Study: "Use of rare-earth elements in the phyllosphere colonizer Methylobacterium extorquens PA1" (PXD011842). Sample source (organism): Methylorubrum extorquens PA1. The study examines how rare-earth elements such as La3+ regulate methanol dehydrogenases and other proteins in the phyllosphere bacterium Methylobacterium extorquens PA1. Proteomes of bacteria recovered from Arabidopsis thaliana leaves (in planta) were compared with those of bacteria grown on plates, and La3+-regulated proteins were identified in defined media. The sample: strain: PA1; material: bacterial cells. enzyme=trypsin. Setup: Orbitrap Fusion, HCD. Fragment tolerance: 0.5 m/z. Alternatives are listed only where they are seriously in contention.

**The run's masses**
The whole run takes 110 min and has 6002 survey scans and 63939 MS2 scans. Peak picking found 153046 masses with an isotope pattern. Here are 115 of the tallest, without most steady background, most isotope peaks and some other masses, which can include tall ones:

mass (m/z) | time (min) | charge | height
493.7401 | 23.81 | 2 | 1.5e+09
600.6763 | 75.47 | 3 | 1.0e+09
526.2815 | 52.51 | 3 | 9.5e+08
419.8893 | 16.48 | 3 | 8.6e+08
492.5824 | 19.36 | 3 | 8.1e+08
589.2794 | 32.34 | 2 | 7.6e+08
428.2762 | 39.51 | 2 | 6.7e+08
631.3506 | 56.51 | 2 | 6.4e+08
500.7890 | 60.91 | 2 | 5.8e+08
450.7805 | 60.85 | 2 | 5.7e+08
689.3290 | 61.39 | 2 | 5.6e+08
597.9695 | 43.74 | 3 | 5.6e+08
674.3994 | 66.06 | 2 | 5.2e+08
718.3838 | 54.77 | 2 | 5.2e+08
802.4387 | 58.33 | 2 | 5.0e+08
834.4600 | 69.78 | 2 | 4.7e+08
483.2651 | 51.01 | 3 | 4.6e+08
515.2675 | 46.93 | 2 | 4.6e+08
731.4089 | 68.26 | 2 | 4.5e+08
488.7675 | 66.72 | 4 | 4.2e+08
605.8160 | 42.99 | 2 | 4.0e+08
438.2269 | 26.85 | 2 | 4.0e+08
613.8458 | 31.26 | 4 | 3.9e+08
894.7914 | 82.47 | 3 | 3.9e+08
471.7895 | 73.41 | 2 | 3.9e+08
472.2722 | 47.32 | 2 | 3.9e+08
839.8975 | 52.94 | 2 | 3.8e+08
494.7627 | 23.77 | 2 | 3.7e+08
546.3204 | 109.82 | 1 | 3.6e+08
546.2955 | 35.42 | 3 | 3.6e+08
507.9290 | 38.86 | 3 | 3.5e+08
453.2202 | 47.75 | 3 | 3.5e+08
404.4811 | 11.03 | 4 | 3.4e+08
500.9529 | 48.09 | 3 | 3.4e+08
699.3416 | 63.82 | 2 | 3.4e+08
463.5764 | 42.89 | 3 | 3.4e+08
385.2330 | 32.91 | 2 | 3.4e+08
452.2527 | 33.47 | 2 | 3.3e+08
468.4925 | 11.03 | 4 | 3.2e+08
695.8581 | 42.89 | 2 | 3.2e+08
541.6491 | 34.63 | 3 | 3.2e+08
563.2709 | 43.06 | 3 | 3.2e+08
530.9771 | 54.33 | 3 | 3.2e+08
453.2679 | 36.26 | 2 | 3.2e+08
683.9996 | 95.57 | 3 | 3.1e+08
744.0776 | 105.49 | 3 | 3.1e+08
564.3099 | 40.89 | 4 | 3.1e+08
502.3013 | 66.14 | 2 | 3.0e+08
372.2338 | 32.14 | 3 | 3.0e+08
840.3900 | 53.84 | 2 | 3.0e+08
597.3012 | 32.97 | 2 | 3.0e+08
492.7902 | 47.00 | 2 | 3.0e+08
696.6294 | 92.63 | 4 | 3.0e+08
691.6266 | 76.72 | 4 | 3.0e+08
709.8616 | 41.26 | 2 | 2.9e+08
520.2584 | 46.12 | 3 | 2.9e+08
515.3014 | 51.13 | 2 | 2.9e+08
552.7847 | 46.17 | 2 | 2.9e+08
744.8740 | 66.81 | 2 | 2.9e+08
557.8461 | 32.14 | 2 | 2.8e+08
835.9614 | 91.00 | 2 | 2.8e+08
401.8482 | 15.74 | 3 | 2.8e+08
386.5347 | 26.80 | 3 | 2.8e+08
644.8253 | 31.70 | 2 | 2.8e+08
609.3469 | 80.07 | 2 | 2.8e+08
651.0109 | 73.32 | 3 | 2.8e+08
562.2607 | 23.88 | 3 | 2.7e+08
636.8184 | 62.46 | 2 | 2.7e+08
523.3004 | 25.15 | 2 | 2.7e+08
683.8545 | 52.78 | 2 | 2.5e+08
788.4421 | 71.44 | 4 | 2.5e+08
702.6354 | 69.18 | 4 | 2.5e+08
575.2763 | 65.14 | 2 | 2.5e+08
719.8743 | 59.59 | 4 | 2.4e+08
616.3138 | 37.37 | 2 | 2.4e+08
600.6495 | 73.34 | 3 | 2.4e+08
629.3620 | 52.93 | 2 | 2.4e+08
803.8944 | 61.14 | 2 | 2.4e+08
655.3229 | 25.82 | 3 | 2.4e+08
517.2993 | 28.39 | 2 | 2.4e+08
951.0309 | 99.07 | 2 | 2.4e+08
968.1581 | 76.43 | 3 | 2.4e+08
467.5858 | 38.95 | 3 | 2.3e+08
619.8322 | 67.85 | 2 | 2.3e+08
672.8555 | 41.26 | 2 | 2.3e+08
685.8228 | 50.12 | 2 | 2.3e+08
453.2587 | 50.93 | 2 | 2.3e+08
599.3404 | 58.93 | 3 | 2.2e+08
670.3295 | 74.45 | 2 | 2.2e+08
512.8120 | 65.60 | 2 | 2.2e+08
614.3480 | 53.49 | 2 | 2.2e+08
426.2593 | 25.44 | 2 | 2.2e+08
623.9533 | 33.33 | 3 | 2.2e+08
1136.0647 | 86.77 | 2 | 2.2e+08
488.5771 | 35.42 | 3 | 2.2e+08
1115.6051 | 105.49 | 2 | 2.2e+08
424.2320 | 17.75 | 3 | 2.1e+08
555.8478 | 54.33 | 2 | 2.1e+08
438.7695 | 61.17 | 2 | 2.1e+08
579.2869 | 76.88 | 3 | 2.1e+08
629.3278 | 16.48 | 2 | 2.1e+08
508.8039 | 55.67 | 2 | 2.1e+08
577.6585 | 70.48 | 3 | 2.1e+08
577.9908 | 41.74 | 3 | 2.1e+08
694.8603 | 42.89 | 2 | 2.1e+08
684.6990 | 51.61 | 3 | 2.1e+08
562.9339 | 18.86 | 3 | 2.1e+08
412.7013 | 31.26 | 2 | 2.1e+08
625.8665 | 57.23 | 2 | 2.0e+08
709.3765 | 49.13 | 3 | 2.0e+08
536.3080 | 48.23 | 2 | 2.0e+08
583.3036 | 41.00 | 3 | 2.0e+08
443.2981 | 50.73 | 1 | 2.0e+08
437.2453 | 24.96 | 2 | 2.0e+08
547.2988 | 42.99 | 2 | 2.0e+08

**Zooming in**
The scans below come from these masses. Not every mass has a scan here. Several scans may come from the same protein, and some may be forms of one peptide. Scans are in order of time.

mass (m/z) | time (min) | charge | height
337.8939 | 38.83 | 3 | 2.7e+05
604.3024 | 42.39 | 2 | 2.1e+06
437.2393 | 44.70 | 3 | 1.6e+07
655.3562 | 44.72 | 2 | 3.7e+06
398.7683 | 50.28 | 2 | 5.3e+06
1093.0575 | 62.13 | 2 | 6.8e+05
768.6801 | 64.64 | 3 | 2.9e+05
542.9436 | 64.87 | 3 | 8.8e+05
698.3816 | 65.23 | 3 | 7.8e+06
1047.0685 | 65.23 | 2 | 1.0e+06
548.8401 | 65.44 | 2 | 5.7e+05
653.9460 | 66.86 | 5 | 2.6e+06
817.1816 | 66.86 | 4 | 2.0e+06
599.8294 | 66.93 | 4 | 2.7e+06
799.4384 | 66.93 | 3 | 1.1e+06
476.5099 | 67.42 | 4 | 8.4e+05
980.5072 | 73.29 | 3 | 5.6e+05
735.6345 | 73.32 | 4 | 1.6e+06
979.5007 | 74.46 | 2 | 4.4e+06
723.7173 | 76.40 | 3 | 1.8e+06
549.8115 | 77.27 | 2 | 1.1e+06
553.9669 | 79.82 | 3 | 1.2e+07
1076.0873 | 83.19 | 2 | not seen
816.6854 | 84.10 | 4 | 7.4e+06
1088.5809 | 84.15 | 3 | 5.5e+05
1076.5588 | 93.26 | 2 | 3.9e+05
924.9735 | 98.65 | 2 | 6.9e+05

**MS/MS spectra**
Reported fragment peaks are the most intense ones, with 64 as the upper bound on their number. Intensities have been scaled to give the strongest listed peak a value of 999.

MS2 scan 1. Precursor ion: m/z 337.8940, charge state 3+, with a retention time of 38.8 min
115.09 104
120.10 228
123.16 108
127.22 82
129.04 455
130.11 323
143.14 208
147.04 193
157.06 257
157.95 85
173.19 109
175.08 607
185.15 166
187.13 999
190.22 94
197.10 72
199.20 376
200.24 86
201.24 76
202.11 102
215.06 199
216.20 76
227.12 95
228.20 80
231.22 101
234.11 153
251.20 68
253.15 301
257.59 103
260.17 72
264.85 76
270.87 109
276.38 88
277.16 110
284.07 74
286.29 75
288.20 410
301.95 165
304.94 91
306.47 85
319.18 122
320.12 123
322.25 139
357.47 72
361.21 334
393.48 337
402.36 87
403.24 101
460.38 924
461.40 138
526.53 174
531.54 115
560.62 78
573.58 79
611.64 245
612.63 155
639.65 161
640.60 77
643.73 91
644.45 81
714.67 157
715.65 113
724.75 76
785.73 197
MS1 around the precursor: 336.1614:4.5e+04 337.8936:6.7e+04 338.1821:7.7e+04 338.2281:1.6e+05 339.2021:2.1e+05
Proposed peptide: LLAALRGGIK
Confidence: highly likely, 95%
Competing matches: n/a
Ions assigned: y2 +IK = 260.17, y6 = 643.73, y6++ = 322.25, y7 +A = 714.67, y8 +A = 785.73, y8++ = 393.48, b6++ = 320.12, y4-NH3 = 357.47, a2 = 199.20

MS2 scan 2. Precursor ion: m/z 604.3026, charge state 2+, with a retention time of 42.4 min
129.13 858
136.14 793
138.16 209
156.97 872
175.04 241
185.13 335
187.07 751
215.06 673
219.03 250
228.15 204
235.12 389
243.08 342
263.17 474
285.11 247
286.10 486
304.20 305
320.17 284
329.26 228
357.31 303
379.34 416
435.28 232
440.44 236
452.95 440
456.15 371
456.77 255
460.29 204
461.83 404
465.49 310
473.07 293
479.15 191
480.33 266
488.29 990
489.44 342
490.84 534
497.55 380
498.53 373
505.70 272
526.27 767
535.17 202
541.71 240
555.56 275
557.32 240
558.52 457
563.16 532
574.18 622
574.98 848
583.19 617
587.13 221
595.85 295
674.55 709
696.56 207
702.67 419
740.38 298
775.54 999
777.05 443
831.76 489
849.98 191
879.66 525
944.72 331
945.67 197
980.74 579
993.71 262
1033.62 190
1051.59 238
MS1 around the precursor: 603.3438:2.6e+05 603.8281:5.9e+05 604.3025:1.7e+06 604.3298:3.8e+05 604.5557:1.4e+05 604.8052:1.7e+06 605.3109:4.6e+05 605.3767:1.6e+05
Proposed peptide: DVAM[+15.9949]TGEVTLR
Confidence: almost certain, 98%
Competing matches: n/a
Ions assigned: y1 +R = 175.04, y4 +VTL = 488.29, y6 +GE = 674.55, y7 +T = 775.54, y8++ +M[+15.9949] = 461.83, b2 +DV = 215.06, b3 +A = 286.10, a2 = 187.07, y4 13C = 489.44

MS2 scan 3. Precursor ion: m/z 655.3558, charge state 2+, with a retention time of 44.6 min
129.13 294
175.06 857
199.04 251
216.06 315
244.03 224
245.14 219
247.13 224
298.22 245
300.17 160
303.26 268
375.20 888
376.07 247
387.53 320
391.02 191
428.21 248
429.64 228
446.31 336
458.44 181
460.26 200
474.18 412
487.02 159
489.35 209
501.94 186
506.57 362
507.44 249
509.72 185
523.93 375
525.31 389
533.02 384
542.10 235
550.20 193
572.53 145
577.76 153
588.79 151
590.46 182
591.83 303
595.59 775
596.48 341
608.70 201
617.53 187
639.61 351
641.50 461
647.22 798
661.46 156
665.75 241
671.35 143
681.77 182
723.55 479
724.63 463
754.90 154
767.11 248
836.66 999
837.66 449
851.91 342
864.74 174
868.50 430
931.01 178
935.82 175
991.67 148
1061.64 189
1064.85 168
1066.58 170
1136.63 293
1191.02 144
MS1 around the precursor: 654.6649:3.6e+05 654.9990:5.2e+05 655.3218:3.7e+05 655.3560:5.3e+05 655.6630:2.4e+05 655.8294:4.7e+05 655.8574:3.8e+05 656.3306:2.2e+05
Proposed peptide: MDQVLQHALVR
Confidence: almost certain, 99%
Competing matches: n/a
Ions assigned: y1 +R = 175.06, y3 +LV = 387.53, y4 +A = 458.44, y5 +H = 595.59, y5++ = 298.22, y6 +Q = 723.55, y7 +L = 836.66, y8 +V = 935.82, b2 +MD = 247.13, b3 +Q = 375.20, b4 +V = 474.18, a4 = 446.31, b3 13C = 376.07, y5 13C = 596.48, y7 13C = 837.66

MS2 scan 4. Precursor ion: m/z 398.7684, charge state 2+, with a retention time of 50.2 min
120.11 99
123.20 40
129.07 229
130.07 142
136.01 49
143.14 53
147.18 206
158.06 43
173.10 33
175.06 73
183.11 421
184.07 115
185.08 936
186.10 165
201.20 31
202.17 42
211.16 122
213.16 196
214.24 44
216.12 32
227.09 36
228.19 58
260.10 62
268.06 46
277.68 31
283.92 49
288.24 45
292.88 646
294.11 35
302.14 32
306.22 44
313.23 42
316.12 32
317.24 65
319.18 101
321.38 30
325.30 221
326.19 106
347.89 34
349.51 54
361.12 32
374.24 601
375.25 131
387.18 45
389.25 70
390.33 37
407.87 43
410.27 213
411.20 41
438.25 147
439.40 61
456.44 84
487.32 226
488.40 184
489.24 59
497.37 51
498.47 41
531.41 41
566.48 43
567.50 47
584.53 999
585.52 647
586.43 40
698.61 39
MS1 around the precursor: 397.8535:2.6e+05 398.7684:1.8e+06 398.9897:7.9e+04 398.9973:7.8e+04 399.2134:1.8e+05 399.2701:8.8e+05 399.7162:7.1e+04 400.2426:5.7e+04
Proposed peptide: VLPIGGLK
Confidence: almost certain, 99%
Competing matches: n/a
Ions assigned: y1 +K = 147.18, y2 +L = 260.10, y3 +G = 317.24, y4 +G = 374.24, y5 +I = 487.32, y6 +P = 584.53, y6++ = 292.88, b2 +VL = 213.16, y1-H2O = 129.07, a2 = 185.08, y4 13C = 375.25

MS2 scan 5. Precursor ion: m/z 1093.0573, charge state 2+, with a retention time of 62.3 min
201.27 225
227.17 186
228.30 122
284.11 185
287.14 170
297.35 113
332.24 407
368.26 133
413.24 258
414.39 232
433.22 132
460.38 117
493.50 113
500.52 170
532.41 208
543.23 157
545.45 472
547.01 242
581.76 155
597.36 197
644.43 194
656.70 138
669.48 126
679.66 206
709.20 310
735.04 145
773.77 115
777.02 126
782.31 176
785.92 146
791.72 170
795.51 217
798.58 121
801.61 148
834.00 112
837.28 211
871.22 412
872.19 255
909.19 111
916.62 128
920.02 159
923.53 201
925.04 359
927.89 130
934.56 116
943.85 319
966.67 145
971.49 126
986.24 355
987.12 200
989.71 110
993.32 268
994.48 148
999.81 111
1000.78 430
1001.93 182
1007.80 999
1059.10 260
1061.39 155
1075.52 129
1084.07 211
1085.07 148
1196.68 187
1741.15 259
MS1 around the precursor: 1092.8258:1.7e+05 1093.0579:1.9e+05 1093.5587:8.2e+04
Proposed peptide: TVMIPEENAKDIAEVPDSVK
Confidence: highly likely, 90%
Competing matches: n/a
Ions assigned: y5 = 545.45, y6 +V = 644.43, y7 +E = 773.77, y16 = 1741.15, y16++ = 871.22, y17++ +I = 927.89, y18++ +M = 993.32, b2 +TV = 201.27, b3 +M = 332.24, b7-H2O = 782.31, parent-H2O++ = 1084.07

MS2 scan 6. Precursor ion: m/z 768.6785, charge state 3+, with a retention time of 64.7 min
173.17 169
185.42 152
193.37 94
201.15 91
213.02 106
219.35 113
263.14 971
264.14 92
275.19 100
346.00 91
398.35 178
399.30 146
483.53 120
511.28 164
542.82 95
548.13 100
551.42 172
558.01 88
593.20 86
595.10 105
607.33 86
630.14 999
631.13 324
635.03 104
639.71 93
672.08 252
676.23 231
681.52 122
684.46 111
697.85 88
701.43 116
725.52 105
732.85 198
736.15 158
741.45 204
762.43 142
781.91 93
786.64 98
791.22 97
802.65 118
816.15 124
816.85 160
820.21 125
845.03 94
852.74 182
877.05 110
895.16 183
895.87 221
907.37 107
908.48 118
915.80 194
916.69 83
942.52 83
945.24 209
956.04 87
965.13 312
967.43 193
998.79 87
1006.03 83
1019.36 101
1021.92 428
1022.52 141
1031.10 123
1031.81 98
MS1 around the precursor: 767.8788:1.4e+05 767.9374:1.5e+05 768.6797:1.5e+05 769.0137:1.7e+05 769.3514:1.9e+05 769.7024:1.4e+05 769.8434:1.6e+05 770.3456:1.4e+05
Proposed peptide: unidentified

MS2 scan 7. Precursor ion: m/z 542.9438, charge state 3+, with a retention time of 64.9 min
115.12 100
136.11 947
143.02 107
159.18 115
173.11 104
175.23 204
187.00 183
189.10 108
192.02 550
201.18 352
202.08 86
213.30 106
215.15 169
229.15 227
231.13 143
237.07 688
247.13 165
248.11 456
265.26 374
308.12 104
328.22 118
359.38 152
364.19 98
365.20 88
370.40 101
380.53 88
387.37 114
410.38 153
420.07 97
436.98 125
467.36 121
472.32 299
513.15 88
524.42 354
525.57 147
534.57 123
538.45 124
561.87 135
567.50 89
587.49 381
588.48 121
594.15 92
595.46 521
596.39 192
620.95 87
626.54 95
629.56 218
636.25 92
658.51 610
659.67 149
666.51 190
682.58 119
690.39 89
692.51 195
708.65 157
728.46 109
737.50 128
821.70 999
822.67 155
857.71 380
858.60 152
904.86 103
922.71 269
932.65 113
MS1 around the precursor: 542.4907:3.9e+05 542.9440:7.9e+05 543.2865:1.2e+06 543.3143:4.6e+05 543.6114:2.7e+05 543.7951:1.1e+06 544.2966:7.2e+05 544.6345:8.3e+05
Proposed peptide: DVMKESISAAASYVR
Confidence: almost certain, 99%
Competing matches: n/a
Ions assigned: y1 +R = 175.23, y4 +SYV = 524.42, y5 +A = 595.46, y6 +A = 666.51, y7 +A = 737.50, y10++ +SIS = 513.15, b2 +DV = 215.15, b6 = 690.39, b3-H2O = 328.22, b8-H2O++ = 436.98, imm. Y = 136.11, y4 13C = 525.57, y5 13C = 596.39

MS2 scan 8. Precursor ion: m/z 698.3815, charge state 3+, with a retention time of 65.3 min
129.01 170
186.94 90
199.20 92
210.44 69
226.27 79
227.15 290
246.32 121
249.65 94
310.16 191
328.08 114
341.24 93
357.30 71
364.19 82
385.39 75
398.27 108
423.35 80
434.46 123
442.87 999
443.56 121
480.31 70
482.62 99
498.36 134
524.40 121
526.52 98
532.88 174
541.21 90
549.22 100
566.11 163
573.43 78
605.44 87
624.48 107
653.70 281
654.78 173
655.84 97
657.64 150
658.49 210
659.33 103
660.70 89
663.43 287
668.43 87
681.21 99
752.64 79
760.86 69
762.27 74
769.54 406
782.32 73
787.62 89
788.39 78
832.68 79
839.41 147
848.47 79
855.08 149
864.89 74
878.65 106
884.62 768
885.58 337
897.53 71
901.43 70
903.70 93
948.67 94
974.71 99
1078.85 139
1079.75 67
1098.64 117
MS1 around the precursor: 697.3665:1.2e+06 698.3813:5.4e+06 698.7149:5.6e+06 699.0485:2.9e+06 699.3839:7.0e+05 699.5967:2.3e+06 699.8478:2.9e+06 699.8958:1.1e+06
Proposed peptide: VKQVEANPETLPEFLGPPK
Confidence: almost certain, 99%
Competing matches: n/a
Ions assigned: y3 +PPK = 341.24, y4 +G = 398.27, y6 +FL = 658.49, y7 +E = 787.62, y8 +P = 884.62, y8++ = 442.87, y10 +TL = 1098.64, b7 = 769.54, b9++ +PE = 498.36, b10++ +T = 549.22, y2-H2O = 226.27, y2-NH3 = 227.15, b11++ or y11-H2O++ = 605.44, y6 13C = 659.33, y8 13C = 885.58

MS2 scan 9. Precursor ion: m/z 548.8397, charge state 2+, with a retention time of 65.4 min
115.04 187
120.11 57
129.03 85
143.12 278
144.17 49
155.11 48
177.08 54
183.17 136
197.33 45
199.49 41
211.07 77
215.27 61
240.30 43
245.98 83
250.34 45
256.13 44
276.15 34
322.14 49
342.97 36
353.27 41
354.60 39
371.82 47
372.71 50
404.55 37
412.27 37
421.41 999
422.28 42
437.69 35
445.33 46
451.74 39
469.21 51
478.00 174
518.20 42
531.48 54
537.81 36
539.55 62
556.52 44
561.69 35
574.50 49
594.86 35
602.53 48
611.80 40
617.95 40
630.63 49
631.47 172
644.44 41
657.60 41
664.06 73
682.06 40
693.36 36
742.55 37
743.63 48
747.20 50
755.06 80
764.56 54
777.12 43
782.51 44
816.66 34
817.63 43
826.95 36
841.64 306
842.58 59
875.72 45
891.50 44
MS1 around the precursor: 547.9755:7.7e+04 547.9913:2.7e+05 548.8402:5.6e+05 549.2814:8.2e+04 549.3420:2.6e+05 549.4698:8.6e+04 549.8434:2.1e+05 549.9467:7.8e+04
Proposed peptide: [+43.0058]-VLPIGGLKEK
Confidence: highly likely, 90%
Competing matches: n/a
Ions assigned: y2 +EK = 276.15, y5 +GLK = 574.50, y6 +G = 631.47, y8 +PI = 841.64, y8++ = 421.41, y9++ +L = 478.00, b1 +[+43.0058]-V = 143.12, b2 +L = 256.13, b3 +P = 353.27, y1-H2O = 129.03, y5-H2O = 556.52, a1 = 115.04, y8 13C = 842.58

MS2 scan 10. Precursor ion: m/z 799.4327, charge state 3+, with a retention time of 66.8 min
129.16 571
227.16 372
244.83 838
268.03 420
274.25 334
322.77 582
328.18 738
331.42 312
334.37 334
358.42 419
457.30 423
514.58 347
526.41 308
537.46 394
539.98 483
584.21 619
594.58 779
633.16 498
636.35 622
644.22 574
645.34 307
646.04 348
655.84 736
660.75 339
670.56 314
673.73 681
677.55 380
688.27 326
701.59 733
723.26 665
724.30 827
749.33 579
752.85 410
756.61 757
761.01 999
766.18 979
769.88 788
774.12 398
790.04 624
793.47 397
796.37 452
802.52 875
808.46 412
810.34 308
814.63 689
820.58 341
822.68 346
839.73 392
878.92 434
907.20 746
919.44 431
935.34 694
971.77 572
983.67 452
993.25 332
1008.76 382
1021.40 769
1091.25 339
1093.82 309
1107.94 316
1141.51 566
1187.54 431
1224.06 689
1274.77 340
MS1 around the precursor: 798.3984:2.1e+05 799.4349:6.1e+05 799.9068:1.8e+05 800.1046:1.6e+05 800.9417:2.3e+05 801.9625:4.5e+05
Proposed peptide: VKQVEANPETLPEFLGPPKFR
Confidence: highly likely, 90%
Competing matches: n/a
Ions assigned: y6 = 701.59, y7 +L = 814.63, y10++ +PEF = 594.58, y13++ +ETL = 766.18, y16++ +ANP = 907.20, y17++ +E = 971.77, y18++ +V = 1021.40

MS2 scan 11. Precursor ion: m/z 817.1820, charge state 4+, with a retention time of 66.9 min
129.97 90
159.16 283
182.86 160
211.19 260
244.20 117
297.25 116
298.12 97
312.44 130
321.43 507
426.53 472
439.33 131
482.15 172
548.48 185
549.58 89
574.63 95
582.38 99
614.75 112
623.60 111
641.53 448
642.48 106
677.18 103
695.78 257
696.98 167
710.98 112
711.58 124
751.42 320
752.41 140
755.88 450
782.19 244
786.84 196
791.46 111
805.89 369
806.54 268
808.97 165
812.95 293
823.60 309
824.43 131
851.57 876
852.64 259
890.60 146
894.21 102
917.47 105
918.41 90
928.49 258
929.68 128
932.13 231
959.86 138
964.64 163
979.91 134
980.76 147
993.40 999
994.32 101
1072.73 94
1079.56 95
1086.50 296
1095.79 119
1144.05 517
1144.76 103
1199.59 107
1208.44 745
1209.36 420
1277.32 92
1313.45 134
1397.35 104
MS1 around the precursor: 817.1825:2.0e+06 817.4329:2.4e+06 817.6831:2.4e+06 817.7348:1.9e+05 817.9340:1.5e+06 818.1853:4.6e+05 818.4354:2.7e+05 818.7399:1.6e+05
Proposed peptide: MDQVLQHALVRQPEPIEWDEPLPAKTPK
Confidence: almost certain, 99%
Competing matches: n/a
Ions assigned: y2 +PK = 244.20, y6 = 641.53, y6++ = 321.43, y8 +PL = 851.57, y8++ = 426.53, y9 +E = 980.76, y10 +D = 1095.79, y10++ = 548.48, y20+++ = 782.19, y23+++ +QHA = 894.21, b14++ = 823.60, b16++ +PI = 928.49, b17++ +E = 993.40, b18++ +W = 1086.50, b19++ +D = 1144.05, b20++ +E = 1208.44, b22++ +PL = 1313.45, y21+++ or b20+++ = 805.89, parent-H2O++++ = 812.95, imm. W = 159.16, y6 13C = 642.48

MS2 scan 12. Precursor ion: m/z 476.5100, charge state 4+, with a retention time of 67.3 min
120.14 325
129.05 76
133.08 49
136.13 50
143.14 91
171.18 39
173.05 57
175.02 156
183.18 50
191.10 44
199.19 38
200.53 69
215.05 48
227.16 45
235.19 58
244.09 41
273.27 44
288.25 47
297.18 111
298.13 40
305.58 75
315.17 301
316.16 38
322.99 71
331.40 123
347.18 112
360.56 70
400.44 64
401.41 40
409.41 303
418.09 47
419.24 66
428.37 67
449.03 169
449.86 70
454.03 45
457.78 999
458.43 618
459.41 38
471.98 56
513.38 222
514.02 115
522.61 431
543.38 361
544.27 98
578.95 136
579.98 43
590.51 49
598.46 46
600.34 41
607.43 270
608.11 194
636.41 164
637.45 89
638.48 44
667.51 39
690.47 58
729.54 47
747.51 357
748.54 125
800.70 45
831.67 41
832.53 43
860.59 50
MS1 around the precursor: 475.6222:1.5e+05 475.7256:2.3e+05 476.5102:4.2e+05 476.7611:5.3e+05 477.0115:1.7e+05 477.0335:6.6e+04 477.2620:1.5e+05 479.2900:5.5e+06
Proposed peptide: SRAIDFGIEPPLFERR
Confidence: almost certain, 99%
Competing matches: n/a
Ions assigned: y1 +R = 175.02, y2 +R = 331.40, y4 +FE = 607.43, y6++ +PL = 409.41, y7++ +P = 457.78, y8++ +E = 522.61, y9++ +I = 578.95, b2 +SR = 244.09, b3 +A = 315.17, b4 +I = 428.37, b5 +D = 543.38, b6 +F = 690.47, b7 +G = 747.51, b8 +I = 860.59, y8-H2O++ = 513.38, b2-NH3 = 227.16, b3-H2O = 297.18, imm. F = 120.14, b5 13C = 544.27, b7 13C = 748.54

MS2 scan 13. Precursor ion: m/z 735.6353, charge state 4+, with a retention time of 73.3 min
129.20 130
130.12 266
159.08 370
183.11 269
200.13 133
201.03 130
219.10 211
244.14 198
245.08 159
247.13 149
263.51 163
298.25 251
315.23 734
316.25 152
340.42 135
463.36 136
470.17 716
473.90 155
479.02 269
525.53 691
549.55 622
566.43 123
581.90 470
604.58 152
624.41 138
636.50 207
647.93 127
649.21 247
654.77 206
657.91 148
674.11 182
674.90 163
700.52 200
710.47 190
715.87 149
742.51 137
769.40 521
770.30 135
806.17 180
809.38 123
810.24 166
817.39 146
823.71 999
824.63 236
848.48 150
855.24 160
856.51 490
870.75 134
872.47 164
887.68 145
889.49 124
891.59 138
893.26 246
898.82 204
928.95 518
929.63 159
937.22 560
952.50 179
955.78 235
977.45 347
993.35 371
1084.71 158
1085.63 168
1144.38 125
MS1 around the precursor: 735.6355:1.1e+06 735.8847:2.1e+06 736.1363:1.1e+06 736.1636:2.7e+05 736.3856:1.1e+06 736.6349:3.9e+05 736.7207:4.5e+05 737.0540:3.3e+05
Against scan 11, this peptide measures about 326.19 Da lighter. The peaks in common include scan 11's b14++, b16++ and b17++. Moved by the same mass, divided by the ion's charge: scan 11's y6 to 315.23 (y3 here), y8 to 525.53 (y5 here), y8++ to 263.51 (y5++ here), y9 to 654.77 (y6 here), y10 to 769.40 (y7 here).
Proposed peptide: MDQVLQHALVRQPEPIEWDEPLPAK
Confidence: almost certain, 99%
Competing matches: n/a
Ions assigned: y3 +PAK = 315.23, y5 +PL = 525.53, y5++ = 263.51, y6 +E = 654.77, y7 +D = 769.40, y8 +W = 955.78, y9 +E = 1084.71, y23+++ = 898.82, y24+++ +D = 937.22, b2 +MD = 247.13, b12++ = 710.47, b14++ +PE = 823.71, b14+++ = 549.55, b15+++ +P = 581.90, b16++ +I = 928.95, b17++ +E = 993.35, b20+++ +WDE = 806.17, y1-H2O = 129.20, y3-NH3 = 298.25, y6-H2O = 636.50, imm. W = 159.08, y7 13C = 770.30

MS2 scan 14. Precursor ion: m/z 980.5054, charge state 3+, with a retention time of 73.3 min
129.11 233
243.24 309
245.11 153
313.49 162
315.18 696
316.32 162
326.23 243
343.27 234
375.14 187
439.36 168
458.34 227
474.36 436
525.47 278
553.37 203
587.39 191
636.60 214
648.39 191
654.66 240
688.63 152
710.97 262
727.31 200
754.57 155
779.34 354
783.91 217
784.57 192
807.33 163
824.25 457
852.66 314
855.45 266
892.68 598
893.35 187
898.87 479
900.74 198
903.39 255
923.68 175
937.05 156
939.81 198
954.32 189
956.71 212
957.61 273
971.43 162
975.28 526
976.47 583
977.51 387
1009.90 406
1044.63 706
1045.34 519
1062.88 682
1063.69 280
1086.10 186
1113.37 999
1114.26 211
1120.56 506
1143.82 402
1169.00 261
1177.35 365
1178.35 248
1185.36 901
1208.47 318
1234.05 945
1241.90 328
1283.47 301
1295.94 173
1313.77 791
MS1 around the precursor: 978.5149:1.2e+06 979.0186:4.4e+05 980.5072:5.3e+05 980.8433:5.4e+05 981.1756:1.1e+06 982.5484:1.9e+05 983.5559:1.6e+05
Same neutral mass as scan 13, in a different charge state and at about the same time. The peaks in common include scan 13's y3, y5, y6, y23+++ and y24+++.
Proposed peptide: MDQVLQHALVRQPEPIEWDEPLPAK
Confidence: highly likely, 90%
Competing matches: n/a
Ions assigned: y3 +PAK = 315.18, y5 +PL = 525.47, y6 +E = 654.66, y15++ = 903.39, y18++ +ALV = 1044.63, y19++ +H = 1113.37, y20++ +Q = 1177.35, y21++ +L = 1234.05, y22++ +V = 1283.47, y23+++ +Q = 898.87, y24+++ +D = 937.05, b3 +MDQ = 375.14, b4 +V = 474.36, b5 +L = 587.39, b7 +QH = 852.66, b8 +A = 923.68, b18++ = 1086.10, b19++ +D = 1143.82, b20++ +E = 1208.47

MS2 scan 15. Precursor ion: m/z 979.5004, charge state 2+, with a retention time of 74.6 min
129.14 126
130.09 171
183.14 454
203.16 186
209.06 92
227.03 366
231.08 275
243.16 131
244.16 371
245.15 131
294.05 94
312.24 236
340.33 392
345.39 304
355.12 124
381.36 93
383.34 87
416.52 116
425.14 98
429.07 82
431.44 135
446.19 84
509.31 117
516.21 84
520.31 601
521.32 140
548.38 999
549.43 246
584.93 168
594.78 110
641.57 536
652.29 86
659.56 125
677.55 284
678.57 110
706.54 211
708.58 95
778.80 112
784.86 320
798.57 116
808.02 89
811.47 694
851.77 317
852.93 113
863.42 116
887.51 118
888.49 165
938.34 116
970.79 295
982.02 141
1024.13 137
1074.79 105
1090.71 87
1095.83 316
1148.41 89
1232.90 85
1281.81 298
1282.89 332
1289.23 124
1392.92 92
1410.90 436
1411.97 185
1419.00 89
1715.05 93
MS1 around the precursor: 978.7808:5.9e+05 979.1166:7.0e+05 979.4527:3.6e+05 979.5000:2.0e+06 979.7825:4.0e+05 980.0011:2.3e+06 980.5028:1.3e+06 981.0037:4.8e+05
Compared with scan 11, the neutral mass is about 1307.71 Da lighter. Recurring here: that scan's y2, y6, y8 and y10.
Proposed peptide: [-17.0265]-QPEPIEWDEPLPAKTPK
Confidence: almost certain, 99%
Competing matches: n/a
Ions assigned: y2 +PK = 244.16, y3 +T = 345.39, y6 +PAK = 641.57, y8 +PL = 851.77, y10 +DE = 1095.83, y11 +W = 1281.81, y12 +E = 1410.90, b2 +[-17.0265]-QP = 209.06, b5 +EPI = 548.38, b6 +E = 677.55, b7 +W = 863.42, b15 = 1715.05, y1-H2O = 129.14, y12-H2O = 1392.92, b6-H2O = 659.56, b9-NH3 = 1090.71, parent-H2O++ = 970.79, b5 13C = 549.43, b6 13C = 678.57, y8 13C = 852.93, y12 13C = 1411.97

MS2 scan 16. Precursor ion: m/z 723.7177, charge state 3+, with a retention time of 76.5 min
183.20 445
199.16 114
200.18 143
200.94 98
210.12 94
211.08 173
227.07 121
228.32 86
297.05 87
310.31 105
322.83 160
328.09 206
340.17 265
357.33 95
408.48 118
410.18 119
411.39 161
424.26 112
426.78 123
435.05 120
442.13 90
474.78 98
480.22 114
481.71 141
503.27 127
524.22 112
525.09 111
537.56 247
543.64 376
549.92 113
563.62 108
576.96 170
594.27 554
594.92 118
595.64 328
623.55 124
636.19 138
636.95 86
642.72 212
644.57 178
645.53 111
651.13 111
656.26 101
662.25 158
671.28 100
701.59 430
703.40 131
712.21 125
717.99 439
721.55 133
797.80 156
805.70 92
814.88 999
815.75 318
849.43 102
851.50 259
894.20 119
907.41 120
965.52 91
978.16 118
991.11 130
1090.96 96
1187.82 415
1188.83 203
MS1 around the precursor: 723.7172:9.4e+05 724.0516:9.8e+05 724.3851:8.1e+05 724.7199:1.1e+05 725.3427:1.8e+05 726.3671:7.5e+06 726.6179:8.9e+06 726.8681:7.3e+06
Compared with scan 10, this peptide measures about 227.14 Da lighter. Shared peaks include scan 10's y6, y10++ and y16++.
Proposed peptide: QVEANPETLPEFLGPPKFR
Confidence: almost certain, 99%
Competing matches: n/a
Ions assigned: y5 = 644.57, y6 +G = 701.59, y8++ +FL = 481.71, y10 +PE = 1187.82, y10++ = 594.27, y11++ +L = 651.13, y14+++ +PET = 543.64, y16++ +AN = 907.41, b3 +QVE = 357.33, b4-NH3 = 411.39, a2 = 200.18, y14++ or y7 = 814.88, b8-H2O or b16-H2O++ = 851.50, parent-H2O+++ = 717.99, y10 13C = 1188.83

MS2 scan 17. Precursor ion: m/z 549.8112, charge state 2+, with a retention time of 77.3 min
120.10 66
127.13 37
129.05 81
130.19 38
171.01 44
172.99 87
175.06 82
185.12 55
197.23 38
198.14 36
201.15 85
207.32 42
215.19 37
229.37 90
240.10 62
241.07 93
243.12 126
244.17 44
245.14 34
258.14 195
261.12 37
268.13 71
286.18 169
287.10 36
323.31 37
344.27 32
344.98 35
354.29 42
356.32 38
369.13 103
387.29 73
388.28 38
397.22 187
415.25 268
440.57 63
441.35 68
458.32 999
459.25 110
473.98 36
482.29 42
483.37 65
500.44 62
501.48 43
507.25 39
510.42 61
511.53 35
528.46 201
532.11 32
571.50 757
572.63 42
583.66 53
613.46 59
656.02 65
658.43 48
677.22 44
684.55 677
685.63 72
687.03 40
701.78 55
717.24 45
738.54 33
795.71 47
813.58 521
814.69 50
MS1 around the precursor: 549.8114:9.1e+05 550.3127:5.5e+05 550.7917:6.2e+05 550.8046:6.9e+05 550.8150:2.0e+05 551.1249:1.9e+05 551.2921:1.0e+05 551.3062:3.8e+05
Proposed peptide: N[+0.9840]GLEIIPVSR
Confidence: almost certain, 99%
Competing matches: n/a
Ions assigned: y1 +R = 175.06, y4 +PVS = 458.32, y5 +I = 571.50, y6 +I = 684.55, y7 +E = 813.58, b2 +N[+0.9840]G = 172.99, b3 +L = 286.18, b4 +E = 415.25, b5 +I = 528.46, b7 +IP = 738.54, y3-NH3 = 344.27, y4-NH3 = 441.35, b3-H2O = 268.13, b4-H2O = 397.22, a3 = 258.14, a4 = 387.29, a6 = 613.46, y4 13C = 459.25, y5 13C = 572.63, y6 13C = 685.63, y7 13C = 814.69

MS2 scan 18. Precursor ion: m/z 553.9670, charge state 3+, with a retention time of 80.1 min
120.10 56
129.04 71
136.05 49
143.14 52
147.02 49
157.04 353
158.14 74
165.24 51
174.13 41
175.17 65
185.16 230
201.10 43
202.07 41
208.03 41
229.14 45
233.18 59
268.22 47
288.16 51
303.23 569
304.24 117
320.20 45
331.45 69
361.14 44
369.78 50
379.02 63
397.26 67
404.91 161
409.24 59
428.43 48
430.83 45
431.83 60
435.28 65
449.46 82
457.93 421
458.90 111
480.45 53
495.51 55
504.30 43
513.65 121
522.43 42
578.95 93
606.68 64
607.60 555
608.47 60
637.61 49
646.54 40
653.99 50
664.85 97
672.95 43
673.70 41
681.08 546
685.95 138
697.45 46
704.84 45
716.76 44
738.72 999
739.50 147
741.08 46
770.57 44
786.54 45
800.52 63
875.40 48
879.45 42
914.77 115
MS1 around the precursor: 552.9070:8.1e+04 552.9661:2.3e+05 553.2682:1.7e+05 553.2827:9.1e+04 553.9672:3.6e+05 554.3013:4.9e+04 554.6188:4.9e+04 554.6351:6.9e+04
Relative to scan 12, this peptide measures about 243.13 Da lighter. Shared peaks include scan 12's y1, y2, y7++, y8++ and y9++. Moved by the same mass: that scan's b4 to 185.16 (b2 here), b7 to 504.30 (b5 here).
Proposed peptide: AIDFGIEPPLFERR
Confidence: almost certain, 99%
Competing matches: n/a
Ions assigned: y1 +R = 175.17, y2 +R = 331.45, y7 = 914.77, y7++ = 457.93, y8++ +E = 522.43, y9++ +I = 578.95, y11++ +FG = 681.08, y12++ +D = 738.72, b2 +AI = 185.16, b5 +DFG = 504.30, y8-H2O++ = 513.65, y4 or y10++ = 607.60

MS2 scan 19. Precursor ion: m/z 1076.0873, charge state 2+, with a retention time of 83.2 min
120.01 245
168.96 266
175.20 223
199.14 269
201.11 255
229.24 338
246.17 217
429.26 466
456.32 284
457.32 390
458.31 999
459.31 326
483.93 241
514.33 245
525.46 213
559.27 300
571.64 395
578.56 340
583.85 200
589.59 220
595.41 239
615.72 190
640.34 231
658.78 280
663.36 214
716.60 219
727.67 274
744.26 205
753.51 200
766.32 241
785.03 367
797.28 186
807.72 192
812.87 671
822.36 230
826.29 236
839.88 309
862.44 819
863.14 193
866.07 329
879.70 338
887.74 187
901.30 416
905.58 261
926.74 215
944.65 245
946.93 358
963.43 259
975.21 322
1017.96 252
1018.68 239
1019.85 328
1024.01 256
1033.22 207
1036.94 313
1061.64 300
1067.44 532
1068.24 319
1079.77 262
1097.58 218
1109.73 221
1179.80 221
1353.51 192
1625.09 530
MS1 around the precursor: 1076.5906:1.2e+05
Against scan 17, this peptide measures about 1052.55 Da heavier. The peaks in common include that scan's y1, y4 and y5.
Proposed peptide: DIAEVPDSVKNGLEIIPVSR
Confidence: almost certain, 99%
Competing matches: n/a
Ions assigned: y1 +R = 175.20, y4 +PVS = 458.31, y5 +I = 571.64, y10 = 1097.58, y12++ +VK = 663.36, y15++ +PDS = 812.87, y16++ +V = 862.44, y19++ +IAE = 1018.68, b2 +DI = 229.24, b4 +AE = 429.26, y10-H2O = 1079.77, a2 = 201.11, y8 or y17++ = 926.74, parent-H2O++ = 1067.44, y4 13C = 459.31

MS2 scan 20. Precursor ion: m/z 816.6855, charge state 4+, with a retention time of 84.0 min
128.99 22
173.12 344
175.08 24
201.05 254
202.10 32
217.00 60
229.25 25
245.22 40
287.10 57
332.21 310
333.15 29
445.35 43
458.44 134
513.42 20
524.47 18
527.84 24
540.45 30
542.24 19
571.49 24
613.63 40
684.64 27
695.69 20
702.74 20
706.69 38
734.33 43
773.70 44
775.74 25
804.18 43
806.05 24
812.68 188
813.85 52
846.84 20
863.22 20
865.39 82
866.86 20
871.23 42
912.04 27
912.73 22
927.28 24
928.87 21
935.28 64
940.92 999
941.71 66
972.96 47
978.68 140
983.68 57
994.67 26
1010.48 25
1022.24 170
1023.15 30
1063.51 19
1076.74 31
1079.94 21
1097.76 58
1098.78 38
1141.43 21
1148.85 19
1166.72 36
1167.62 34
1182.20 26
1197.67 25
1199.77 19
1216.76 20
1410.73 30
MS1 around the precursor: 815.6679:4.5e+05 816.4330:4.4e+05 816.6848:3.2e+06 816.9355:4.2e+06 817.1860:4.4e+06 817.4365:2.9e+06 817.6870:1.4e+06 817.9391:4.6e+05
Compared with scan 19, this peptide measures about 1112.55 Da heavier. Recurring here: scan 19's y1, y4, y5 and y10.
Proposed peptide: TVMIPEENAKDIAEVPDSVKNGLEIIPVSR
Confidence: almost certain, 99%
Competing matches: n/a
Ions assigned: y1 +R = 175.08, y4 +PVS = 458.44, y5 +I = 571.49, y6 +I = 684.64, y9 +GLE = 983.68, y10 +N = 1097.76, y11++ +K = 613.63, y24+++ = 865.39, y26+++ +PE = 940.92, y27+++ +I = 978.68, y28+++ +M = 1022.24, b2 +TV = 201.05, b3 +M = 332.21, b4 +I = 445.35, y2-NH3 = 245.22, y22-H2O++ = 1166.72, a2 = 173.12, y10 13C = 1098.78

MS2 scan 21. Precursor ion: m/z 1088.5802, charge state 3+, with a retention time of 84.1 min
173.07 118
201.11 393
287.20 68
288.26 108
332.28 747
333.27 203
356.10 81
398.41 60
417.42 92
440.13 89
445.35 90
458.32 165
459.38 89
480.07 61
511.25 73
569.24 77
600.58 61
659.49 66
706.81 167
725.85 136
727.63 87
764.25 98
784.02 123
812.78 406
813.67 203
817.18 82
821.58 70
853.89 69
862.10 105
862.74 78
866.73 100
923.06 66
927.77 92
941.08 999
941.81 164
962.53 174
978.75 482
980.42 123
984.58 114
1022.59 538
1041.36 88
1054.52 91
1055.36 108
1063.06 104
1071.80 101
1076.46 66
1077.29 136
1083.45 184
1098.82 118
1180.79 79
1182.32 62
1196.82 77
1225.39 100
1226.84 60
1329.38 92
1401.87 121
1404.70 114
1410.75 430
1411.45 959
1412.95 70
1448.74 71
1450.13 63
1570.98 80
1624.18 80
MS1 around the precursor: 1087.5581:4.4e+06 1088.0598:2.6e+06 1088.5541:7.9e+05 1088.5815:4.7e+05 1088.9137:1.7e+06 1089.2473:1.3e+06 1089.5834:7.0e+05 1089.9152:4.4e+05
The same neutral mass as scan 20, at another charge and at about the same time. Shared peaks include that scan's b2, b3, b4 and y4.
Proposed peptide: TVMIPEENAKDIAEVPDSVKNGLEIIPVSR
Confidence: highly likely, 90%
Competing matches: n/a
Ions assigned: y4 = 458.32, y14++ = 764.25, y15 +P = 1624.18, y15++ = 812.78, y16++ +V = 862.10, y20++ = 1076.46, y29+++ = 1055.36, b2 +TV = 201.11, b3 +M = 332.28, b4 +I = 445.35, b13 = 1412.95, a2 = 173.07, b13++ or y13++ = 706.81

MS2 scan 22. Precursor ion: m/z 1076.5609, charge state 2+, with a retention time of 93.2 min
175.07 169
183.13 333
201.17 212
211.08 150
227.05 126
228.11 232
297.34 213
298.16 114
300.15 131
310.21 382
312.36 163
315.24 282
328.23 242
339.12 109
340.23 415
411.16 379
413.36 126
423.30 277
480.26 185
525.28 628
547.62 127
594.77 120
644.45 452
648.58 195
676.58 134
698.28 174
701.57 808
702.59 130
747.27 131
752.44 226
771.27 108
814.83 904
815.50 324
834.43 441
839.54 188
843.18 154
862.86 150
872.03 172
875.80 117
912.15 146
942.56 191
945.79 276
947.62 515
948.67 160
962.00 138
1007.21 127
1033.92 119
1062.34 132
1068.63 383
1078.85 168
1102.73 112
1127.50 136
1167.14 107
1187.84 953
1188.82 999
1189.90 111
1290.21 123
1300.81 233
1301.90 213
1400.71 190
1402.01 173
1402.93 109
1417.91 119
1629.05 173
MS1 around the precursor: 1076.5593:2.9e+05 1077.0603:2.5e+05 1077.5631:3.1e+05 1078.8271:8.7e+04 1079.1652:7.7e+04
Against scan 16, the neutral mass is about 17.02 Da lighter. The peaks in common include scan 16's y5, y6 and y10. Shifted by that mass: that scan's b3 to 340.23.
Proposed peptide: [-17.0265]-QVEANPETLPEFLGPPKFR
Confidence: almost certain, 99%
Competing matches: n/a
Ions assigned: y1 +R = 175.07, y4 +PKF = 547.62, y5 +P = 644.45, y6 +G = 701.57, y10 = 1187.84, y11 +L = 1300.81, y12 +T = 1402.01, b2 +[-17.0265]-QV = 211.08, b3 +E = 340.23, b4 +A = 411.16, b5 +N = 525.28, b8-H2O = 834.43, b9-H2O = 947.62, a2 = 183.13, a3 = 312.36, y14++ or y7 = 814.83, y6 13C = 702.59, b9-H2O 13C = 948.67, y11 13C = 1301.90, y12 13C = 1402.93

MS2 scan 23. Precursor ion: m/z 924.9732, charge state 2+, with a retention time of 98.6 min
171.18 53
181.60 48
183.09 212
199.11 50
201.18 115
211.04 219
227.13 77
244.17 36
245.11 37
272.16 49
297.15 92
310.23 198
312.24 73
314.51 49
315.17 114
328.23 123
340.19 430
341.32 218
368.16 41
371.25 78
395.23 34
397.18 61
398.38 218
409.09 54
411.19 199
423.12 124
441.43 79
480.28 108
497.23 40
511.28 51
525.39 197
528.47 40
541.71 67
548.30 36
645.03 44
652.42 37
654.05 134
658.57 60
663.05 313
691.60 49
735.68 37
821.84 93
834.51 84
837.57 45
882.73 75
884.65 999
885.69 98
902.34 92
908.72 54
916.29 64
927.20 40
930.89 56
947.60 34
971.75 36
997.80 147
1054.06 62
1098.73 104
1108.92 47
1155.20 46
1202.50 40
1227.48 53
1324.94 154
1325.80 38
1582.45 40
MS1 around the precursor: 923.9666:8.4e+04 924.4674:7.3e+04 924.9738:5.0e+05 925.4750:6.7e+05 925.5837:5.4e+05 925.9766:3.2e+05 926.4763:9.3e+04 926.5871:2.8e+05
Relative to scan 22, the neutral mass is about 303.18 Da lighter. Recurring here: scan 22's b2, b3, b4 and b5. Moved by the same mass: that scan's y4 to 244.17 (y2 here), y6 to 398.38 (y4 here), y10 to 884.65 (y8 here), y11 to 997.80 (y9 here), y12 to 1098.73 (y10 here).
Proposed peptide: [-17.0265]-QVEANPETLPEFLGPPK
Confidence: almost certain, 99%
Competing matches: n/a
Ions assigned: y2 +PK = 244.17, y4 +GP = 398.38, y5 +L = 511.28, y6 +F = 658.57, y8 +PE = 884.65, y9 +L = 997.80, y10 +T = 1098.73, y12 +PE = 1324.94, y12++ = 663.05, b2 +[-17.0265]-QV = 211.04, b3 +E = 340.19, b4 +A = 411.19, b5 +N = 525.39, y2-NH3 = 227.13, y12-H2O++ = 654.05, b8-H2O = 834.51, b9-H2O = 947.60, a2 = 183.09, a3 = 312.24, a5 = 497.23, parent-H2O++ = 916.29, y8 13C = 885.69, y12 13C = 1325.80

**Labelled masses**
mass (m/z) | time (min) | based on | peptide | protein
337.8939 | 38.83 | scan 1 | LLAALRGGIK | lon
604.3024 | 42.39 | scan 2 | DVAM[+15.9949]TGEVTLR | lon
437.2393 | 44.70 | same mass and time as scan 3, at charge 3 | MDQVLQHALVR | lon
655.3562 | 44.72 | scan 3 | MDQVLQHALVR | lon
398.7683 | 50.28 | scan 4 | VLPIGGLK | lon
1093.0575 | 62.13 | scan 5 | TVMIPEENAKDIAEVPDSVK | lon
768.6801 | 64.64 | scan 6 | not assigned | -
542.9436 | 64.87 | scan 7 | DVMKESISAAASYVR | lon
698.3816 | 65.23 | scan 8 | VKQVEANPETLPEFLGPPK | lon
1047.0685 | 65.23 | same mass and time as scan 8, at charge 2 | VKQVEANPETLPEFLGPPK | lon
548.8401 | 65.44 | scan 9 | [+43.0058]-VLPIGGLKEK | lon
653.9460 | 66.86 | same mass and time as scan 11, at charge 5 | MDQVLQHALVRQPEPIEWDEPLPAKTPK | lon
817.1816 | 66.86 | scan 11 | MDQVLQHALVRQPEPIEWDEPLPAKTPK | lon
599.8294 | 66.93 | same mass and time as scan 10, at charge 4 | VKQVEANPETLPEFLGPPKFR | lon
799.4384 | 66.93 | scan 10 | VKQVEANPETLPEFLGPPKFR | lon
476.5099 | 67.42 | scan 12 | SRAIDFGIEPPLFERR | lon
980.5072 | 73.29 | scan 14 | MDQVLQHALVRQPEPIEWDEPLPAK | lon
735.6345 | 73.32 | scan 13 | MDQVLQHALVRQPEPIEWDEPLPAK | lon
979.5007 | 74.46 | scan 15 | [-17.0265]-QPEPIEWDEPLPAKTPK | lon
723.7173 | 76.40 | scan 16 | QVEANPETLPEFLGPPKFR | lon
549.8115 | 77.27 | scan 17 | N[+0.9840]GLEIIPVSR | lon
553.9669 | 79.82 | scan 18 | AIDFGIEPPLFERR | lon
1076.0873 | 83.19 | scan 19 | DIAEVPDSVKNGLEIIPVSR | lon
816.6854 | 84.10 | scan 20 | TVMIPEENAKDIAEVPDSVKNGLEIIPVSR | lon
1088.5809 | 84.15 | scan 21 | TVMIPEENAKDIAEVPDSVKNGLEIIPVSR | lon
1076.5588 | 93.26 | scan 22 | [-17.0265]-QVEANPETLPEFLGPPKFR | lon
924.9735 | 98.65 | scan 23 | [-17.0265]-QVEANPETLPEFLGPPK | lon

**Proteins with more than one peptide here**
- Scans 1, 2, 3, 4, 5, 7, 8, 9, 10, 11, 12, 13, 14, 15, 16, 17, 18, 19, 20, 21, 22 and 23: 19 peptides of Lon protease (lon, A0AAX3WQH4, Methylorubrum extorquens). These scans cover residues 570-590, 637-667, 705-715 and 718-795 of its 806 residues.